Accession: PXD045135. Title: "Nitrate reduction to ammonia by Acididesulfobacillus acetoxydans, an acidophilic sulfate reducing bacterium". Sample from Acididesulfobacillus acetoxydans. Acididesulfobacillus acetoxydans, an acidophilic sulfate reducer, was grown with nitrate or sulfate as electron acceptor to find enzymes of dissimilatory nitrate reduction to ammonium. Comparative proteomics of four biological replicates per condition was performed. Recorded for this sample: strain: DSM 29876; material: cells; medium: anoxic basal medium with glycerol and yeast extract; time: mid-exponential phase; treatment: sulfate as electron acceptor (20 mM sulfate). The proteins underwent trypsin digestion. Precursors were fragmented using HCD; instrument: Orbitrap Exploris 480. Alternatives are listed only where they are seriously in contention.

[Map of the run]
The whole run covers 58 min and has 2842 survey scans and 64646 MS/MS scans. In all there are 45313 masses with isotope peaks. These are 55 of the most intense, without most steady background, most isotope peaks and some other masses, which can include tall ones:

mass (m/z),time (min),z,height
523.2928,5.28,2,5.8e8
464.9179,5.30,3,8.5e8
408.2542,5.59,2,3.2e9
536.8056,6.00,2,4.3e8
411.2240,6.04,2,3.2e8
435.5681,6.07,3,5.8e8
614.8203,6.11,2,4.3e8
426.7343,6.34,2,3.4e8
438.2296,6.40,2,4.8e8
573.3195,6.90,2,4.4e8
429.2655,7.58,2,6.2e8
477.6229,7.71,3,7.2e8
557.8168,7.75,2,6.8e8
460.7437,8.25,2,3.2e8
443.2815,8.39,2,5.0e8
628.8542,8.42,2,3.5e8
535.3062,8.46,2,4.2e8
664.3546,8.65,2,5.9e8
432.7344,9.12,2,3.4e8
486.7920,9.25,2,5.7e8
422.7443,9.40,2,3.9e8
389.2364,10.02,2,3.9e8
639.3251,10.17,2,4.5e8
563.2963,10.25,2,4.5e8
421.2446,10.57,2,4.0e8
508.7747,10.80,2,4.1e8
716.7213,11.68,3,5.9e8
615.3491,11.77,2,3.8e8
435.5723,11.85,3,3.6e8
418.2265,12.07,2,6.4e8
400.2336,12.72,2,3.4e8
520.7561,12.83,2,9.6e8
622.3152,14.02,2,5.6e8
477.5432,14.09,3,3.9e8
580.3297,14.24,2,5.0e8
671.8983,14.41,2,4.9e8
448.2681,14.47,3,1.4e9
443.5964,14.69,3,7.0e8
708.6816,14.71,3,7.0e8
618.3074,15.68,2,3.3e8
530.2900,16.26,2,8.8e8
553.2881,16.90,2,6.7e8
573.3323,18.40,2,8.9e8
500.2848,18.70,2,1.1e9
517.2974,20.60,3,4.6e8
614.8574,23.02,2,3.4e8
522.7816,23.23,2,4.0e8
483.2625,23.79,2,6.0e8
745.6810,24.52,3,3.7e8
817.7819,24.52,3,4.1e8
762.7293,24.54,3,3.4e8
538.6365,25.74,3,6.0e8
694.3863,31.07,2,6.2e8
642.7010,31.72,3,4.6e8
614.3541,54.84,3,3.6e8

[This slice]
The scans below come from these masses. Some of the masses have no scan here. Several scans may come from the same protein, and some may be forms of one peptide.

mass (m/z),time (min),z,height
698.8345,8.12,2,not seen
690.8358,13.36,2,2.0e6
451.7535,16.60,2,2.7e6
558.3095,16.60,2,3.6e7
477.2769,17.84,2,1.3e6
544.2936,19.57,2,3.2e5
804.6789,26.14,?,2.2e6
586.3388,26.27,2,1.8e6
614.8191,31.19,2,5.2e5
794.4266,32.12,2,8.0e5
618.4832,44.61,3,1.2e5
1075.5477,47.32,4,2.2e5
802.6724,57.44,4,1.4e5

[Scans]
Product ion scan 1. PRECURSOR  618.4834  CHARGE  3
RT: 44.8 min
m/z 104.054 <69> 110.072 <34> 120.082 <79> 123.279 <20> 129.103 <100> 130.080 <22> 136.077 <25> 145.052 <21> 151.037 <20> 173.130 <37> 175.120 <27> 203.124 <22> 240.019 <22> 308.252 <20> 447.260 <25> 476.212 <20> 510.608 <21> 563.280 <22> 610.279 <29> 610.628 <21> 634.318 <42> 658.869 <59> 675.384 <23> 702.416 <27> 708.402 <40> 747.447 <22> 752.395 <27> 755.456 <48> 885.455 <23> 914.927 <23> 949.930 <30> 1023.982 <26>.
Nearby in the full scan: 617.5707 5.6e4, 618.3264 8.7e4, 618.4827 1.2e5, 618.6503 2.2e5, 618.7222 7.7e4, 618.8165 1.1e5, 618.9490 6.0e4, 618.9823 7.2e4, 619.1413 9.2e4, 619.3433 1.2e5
Fragment assignments: none made
Call: not identified

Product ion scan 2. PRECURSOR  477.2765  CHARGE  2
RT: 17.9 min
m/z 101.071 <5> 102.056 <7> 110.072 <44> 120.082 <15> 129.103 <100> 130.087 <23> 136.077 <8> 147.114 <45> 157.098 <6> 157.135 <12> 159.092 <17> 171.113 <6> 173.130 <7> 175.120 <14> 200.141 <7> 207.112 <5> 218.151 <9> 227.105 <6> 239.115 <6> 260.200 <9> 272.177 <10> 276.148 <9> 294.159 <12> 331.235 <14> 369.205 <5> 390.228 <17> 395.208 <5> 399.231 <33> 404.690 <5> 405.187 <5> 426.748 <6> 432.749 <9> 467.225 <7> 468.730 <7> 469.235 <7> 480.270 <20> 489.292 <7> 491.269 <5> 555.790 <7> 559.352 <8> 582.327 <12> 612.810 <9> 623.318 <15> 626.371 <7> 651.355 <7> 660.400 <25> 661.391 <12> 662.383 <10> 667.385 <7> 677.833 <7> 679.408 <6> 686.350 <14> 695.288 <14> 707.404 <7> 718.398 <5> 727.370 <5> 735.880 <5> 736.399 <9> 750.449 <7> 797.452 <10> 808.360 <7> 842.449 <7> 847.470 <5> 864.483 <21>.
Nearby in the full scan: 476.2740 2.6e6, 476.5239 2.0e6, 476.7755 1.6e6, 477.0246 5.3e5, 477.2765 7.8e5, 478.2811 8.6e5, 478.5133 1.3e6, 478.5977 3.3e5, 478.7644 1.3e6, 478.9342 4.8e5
Fragment assignments:
imm. H: 110.072
a2: 129.103
y1-NH3: 130.087
y1: 147.114
b2: 157.098
y2-H2O: 200.141
y2: 218.151
internal HT: 239.115
b3-H2O: 276.148
b3: 294.159
y3: 331.235
y7-H2O++: 390.228
b4: 395.208
y7++: 399.231
internal HTLD: 467.225
y5: 559.352
b6: 623.318
y6: 660.400
b7-H2O: 718.398
b7: 736.399
y7: 797.452
Call: GVHTLDLAK
Probability: 99%
From: Probable glycine dehydrogenase (decarboxylating) subunit 2 (gcvPB, A0A8S0X104)

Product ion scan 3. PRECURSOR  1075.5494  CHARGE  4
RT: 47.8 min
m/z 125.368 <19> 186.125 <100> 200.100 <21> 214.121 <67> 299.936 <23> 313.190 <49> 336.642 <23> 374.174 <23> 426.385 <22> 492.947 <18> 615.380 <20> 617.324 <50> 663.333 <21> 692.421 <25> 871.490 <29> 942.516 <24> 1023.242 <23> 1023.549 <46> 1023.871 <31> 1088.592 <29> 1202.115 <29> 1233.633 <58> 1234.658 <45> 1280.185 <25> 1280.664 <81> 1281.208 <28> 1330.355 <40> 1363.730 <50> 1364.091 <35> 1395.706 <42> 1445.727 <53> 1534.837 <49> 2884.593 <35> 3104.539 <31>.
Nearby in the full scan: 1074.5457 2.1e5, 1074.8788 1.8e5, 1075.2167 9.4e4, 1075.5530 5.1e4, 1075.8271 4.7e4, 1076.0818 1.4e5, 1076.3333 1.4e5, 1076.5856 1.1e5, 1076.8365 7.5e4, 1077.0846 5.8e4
Fragment assignments: none made
Call: no reliable match

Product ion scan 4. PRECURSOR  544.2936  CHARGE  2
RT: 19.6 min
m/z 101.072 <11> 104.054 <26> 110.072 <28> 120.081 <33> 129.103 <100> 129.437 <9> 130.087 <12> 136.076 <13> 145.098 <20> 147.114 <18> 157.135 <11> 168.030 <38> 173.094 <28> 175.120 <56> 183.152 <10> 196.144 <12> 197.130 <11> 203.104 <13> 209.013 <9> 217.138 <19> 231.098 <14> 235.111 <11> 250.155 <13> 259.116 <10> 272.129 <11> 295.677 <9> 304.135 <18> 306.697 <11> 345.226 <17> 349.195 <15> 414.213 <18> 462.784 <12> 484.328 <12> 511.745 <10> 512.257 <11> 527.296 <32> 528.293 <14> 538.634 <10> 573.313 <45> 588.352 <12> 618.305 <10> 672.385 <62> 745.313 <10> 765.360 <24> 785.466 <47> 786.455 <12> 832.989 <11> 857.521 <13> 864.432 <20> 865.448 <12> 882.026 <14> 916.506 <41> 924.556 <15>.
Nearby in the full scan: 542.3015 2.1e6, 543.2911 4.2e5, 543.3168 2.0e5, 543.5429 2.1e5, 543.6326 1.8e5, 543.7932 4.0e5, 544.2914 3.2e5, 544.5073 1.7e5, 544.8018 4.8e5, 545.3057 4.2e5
Fragment assignments: none made
Call: no reliable match

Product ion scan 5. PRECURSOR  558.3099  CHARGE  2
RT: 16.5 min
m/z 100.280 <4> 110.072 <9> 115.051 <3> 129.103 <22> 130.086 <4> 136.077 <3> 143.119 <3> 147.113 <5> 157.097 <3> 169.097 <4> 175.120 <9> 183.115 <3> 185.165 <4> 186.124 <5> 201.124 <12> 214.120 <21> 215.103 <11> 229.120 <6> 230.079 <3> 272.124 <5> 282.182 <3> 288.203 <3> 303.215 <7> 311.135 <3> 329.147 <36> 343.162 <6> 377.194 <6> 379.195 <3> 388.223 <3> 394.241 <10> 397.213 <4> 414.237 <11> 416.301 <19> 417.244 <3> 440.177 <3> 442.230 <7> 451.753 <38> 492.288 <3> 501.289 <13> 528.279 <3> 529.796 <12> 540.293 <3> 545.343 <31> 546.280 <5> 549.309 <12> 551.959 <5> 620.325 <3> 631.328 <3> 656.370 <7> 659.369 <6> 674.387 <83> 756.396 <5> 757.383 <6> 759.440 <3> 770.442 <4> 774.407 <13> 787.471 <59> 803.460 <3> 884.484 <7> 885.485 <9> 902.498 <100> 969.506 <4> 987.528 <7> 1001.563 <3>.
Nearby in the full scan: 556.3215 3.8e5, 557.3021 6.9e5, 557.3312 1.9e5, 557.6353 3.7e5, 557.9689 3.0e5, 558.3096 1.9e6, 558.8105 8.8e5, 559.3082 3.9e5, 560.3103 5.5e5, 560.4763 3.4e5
Fragment assignments:
b2: 115.051
y1-H2O: 129.103
y1-NH3: 130.086
y1: 147.113
internal GV: 157.097
a3: 186.124
internal DL-CO: 201.124
b3: 214.120
internal VD: 215.103
internal DL: 229.120
internal GVD: 272.124
y2: 303.215
b4-H2O: 311.135
b4: 329.147
y6++: 394.241
a5: 414.237
y3: 416.301
b5: 442.230
y7++: 451.753
y8-H2O++: 492.288
y8++: 501.289
internal EELR: 528.279
y9++: 529.796
y4: 545.343
p-H2O++: 549.309
y5-H2O: 656.370
y5: 674.387
y6-NH3: 770.442
y6: 787.471
y7-H2O: 884.484
y7: 902.498
b9: 969.506
y8: 1001.563
Call: GGVDLEELRK
Probability: 99%
From: Probable glycine dehydrogenase (decarboxylating) subunit 2 (gcvPB, A0A8S0X104)

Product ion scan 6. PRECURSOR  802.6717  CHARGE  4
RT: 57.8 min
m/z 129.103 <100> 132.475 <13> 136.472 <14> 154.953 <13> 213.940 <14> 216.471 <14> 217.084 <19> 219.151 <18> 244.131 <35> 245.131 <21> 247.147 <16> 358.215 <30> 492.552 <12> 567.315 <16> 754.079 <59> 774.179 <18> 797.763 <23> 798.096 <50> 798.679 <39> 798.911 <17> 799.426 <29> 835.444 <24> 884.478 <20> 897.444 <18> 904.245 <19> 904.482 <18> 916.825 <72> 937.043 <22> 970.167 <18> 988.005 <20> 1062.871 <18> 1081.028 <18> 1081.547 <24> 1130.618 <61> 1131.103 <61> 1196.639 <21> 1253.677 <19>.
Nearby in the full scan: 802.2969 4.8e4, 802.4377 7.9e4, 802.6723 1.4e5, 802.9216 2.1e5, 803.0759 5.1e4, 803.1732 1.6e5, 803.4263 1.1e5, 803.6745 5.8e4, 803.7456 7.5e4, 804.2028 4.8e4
Fragment assignments: none made
Call: no reliable match

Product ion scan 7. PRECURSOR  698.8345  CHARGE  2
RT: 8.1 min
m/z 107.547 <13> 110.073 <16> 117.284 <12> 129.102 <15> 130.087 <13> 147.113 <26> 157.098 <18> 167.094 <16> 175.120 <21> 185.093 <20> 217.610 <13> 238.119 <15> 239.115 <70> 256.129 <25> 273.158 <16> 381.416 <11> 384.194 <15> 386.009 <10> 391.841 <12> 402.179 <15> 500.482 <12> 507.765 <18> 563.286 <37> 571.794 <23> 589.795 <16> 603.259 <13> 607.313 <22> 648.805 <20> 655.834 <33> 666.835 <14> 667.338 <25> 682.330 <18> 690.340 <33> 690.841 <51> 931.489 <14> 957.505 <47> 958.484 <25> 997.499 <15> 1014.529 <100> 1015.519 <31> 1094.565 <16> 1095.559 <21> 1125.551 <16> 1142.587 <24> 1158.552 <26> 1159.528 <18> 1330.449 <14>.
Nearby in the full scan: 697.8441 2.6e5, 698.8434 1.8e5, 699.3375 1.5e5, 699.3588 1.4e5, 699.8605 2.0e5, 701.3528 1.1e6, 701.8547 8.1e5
Fragment assignments:
imm. H: 110.073
y1-H2O: 129.102
y1-NH3: 130.087
y1: 147.113
b2: 239.115
b3: 402.179
b5: 603.259
p-CH4SO++: 666.835
y9-CH4SO: 931.489
y10: 1158.552
Call: THYSNNLVSSM[+15.9949]K
Probability: 90%
From: AMP-dependent synthetase/ligase (DEACI_1867, A0A8S0WNC1)

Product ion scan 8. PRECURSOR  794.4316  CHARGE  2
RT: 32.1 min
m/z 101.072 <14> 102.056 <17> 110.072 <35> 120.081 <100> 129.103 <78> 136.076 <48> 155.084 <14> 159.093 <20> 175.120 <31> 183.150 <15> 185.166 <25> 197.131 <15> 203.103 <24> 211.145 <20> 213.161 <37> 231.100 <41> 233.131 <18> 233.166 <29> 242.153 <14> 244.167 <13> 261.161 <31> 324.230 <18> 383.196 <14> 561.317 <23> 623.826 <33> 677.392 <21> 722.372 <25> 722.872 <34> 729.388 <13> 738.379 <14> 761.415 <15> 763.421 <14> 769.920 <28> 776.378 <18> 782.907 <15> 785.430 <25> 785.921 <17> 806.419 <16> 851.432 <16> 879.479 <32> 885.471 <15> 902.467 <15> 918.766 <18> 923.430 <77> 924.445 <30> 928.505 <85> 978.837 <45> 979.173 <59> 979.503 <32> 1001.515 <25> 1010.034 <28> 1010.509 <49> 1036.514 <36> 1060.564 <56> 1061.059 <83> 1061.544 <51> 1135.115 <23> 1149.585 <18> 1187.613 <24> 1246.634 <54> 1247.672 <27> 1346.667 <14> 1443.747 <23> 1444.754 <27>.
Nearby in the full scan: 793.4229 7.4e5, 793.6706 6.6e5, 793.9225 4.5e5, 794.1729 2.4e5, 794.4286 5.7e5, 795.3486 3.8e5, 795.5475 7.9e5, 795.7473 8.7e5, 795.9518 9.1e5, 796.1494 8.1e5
Fragment assignments:
imm. Q: 101.072
imm. E: 102.056
imm. F: 120.081
y1: 175.120
a2: 185.166
b2: 213.161
internal PLI: 324.230
y11++: 623.826
p-H2O++: 785.430
p-NH3++: 785.921
y8: 923.430
y9: 1036.514
Call: VLEPLIFEQSAEGR
Probability: 90%
From: Probable glycine dehydrogenase (decarboxylating) subunit 2 (gcvPB, A0A8S0X104)

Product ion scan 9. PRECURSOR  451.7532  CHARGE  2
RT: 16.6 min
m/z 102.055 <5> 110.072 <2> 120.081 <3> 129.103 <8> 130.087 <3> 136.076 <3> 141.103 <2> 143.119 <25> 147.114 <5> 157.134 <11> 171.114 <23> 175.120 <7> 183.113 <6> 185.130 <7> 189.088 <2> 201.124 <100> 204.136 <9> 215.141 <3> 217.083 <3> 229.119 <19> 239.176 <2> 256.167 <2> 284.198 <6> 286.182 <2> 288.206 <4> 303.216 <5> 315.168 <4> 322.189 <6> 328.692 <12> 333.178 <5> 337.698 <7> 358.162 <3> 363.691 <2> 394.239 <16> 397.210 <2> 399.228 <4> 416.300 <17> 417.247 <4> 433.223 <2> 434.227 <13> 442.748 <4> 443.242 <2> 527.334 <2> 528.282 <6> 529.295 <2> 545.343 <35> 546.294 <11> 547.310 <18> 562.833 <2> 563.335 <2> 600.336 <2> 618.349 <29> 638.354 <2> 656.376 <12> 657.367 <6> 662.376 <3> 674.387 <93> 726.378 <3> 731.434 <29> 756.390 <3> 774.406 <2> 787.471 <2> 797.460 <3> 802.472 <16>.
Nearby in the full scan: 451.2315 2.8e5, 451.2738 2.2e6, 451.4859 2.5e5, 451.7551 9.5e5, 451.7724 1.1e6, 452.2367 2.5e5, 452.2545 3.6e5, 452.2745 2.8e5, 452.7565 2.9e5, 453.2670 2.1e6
Against scan 5, this peptide measures about 213.11 Da lighter. The two peak together, so the shorter may have broken off the longer in the ion source. Shared peaks include scan 5's y1, y2, y3, y4, y5, y6 and y6++. Shifted by that mass: scan 5's b5 to 229.119 (b2 here), b9 to 756.390 (b6 here).
Fragment assignments:
imm. E: 102.055
y1-H2O: 129.103
y1-NH3: 130.087
y1: 147.114
a2: 201.124
b2: 229.119
y2: 303.216
y5-H2O++: 328.692
y5++: 337.698
b3: 358.162
y6++: 394.239
y3: 416.300
p-H2O++: 442.748
p-NH3++: 443.242
y4-H2O: 527.334
internal EELR: 528.282
y4: 545.343
y5-H2O: 656.376
y5: 674.387
b6: 756.390
y6: 787.471
Call: DLEELRK
Probability: 99%
From: Probable glycine dehydrogenase (decarboxylating) subunit 2 (gcvPB, A0A8S0X104)

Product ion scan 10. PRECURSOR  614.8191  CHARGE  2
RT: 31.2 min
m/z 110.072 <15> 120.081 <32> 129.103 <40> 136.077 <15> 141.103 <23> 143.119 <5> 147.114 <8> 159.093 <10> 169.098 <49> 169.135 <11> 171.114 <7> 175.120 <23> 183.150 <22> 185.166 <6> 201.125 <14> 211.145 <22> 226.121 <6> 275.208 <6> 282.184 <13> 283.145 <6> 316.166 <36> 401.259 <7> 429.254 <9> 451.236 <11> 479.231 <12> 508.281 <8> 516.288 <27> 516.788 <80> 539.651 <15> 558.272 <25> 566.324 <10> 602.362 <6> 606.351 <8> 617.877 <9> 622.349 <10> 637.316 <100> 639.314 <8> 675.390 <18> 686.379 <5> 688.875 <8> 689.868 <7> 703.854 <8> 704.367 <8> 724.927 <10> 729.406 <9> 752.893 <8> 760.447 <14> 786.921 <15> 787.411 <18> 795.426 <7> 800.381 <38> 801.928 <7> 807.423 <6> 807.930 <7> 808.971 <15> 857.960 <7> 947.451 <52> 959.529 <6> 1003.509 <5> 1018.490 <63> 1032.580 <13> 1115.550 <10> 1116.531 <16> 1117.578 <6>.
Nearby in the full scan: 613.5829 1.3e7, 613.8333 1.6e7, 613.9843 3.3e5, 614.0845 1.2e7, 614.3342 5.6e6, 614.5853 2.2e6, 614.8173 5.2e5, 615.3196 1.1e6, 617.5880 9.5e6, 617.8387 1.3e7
Fragment assignments:
imm. F: 120.081
imm. Y: 136.077
y1: 175.120
a2: 183.150
b2: 211.145
b3: 282.184
internal PAF: 316.166
a4: 401.259
b4: 429.254
internal PAFY: 479.231
y9++: 558.272
y5: 637.316
y6: 800.381
y7: 947.451
y8: 1018.490
y9: 1115.550
Call: LPAFYPMAYR
Probability: 99%
From: Flagellar protein YcgR (DEACI_0252, A0A8S0X712)

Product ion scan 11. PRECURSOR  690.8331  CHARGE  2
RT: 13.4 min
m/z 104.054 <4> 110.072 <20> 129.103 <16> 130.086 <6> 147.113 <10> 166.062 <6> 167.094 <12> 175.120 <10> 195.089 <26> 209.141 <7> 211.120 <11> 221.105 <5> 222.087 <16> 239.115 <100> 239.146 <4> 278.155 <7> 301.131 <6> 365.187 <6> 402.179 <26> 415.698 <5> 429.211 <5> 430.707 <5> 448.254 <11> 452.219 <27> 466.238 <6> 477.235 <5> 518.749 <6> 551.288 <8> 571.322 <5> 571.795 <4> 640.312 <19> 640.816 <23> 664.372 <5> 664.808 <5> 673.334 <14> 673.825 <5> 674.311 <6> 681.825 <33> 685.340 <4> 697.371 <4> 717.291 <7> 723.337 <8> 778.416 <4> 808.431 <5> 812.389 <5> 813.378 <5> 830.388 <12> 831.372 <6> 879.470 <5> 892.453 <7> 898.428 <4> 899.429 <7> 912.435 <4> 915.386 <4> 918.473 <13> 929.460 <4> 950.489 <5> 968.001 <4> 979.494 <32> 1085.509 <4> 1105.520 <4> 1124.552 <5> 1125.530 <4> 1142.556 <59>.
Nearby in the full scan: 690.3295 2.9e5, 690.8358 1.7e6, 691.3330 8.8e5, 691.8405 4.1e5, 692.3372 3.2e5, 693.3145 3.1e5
Against scan 7, the neutral mass is about 16.00 Da lighter. Shared peaks include scan 7's b2, b3 and y1. Moved by the same mass: scan 7's y10 to 1142.556.
Fragment assignments:
imm. M: 104.054
imm. H: 110.072
y1-H2O: 129.103
y1-NH3: 130.086
y1: 147.113
a2: 211.120
b2-H2O: 221.105
b2: 239.115
y2: 278.155
internal HY: 301.131
y3: 365.187
b3: 402.179
b7++: 415.698
internal SNNL: 429.211
y4: 452.219
y5: 551.288
y11++: 640.312
y11++ 13C: 640.816
y6: 664.372
p-H2O++: 681.825
y7: 778.416
b7: 830.388
y8: 892.453
b8: 929.460
y9: 979.494
b10-H2O: 1085.509
y10-H2O: 1124.552
y10-NH3: 1125.530
y10: 1142.556
Call: THYSNNLVSSMK
Probability: 99%
From: AMP-dependent synthetase/ligase (DEACI_1867, A0A8S0WNC1)

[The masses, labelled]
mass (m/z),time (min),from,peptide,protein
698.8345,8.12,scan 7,THYSNNLVSSM[+15.9949]K,AMP-dependent synthetase/ligase (A0A8S0WNC1)
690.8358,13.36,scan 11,THYSNNLVSSMK,AMP-dependent synthetase/ligase (A0A8S0WNC1)
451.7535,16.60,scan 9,DLEELRK,gcvPB
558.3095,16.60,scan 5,GGVDLEELRK,gcvPB
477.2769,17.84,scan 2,GVHTLDLAK,gcvPB
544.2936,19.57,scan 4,unlabelled,-
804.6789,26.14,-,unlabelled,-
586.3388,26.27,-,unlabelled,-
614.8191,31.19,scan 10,LPAFYPMAYR,Flagellar protein YcgR (A0A8S0X712)
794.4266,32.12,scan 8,VLEPLIFEQSAEGR,gcvPB
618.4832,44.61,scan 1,unlabelled,-
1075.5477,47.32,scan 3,unlabelled,-
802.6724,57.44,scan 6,unlabelled,-

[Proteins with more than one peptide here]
- Scans 2, 5, 8 and 9: 4 peptides of Probable glycine dehydrogenase (decarboxylating) subunit 2 (gcvPB, A0A8S0X104). These scans cover residues 3-16, 195-204 and 394-402 of its 487 residues.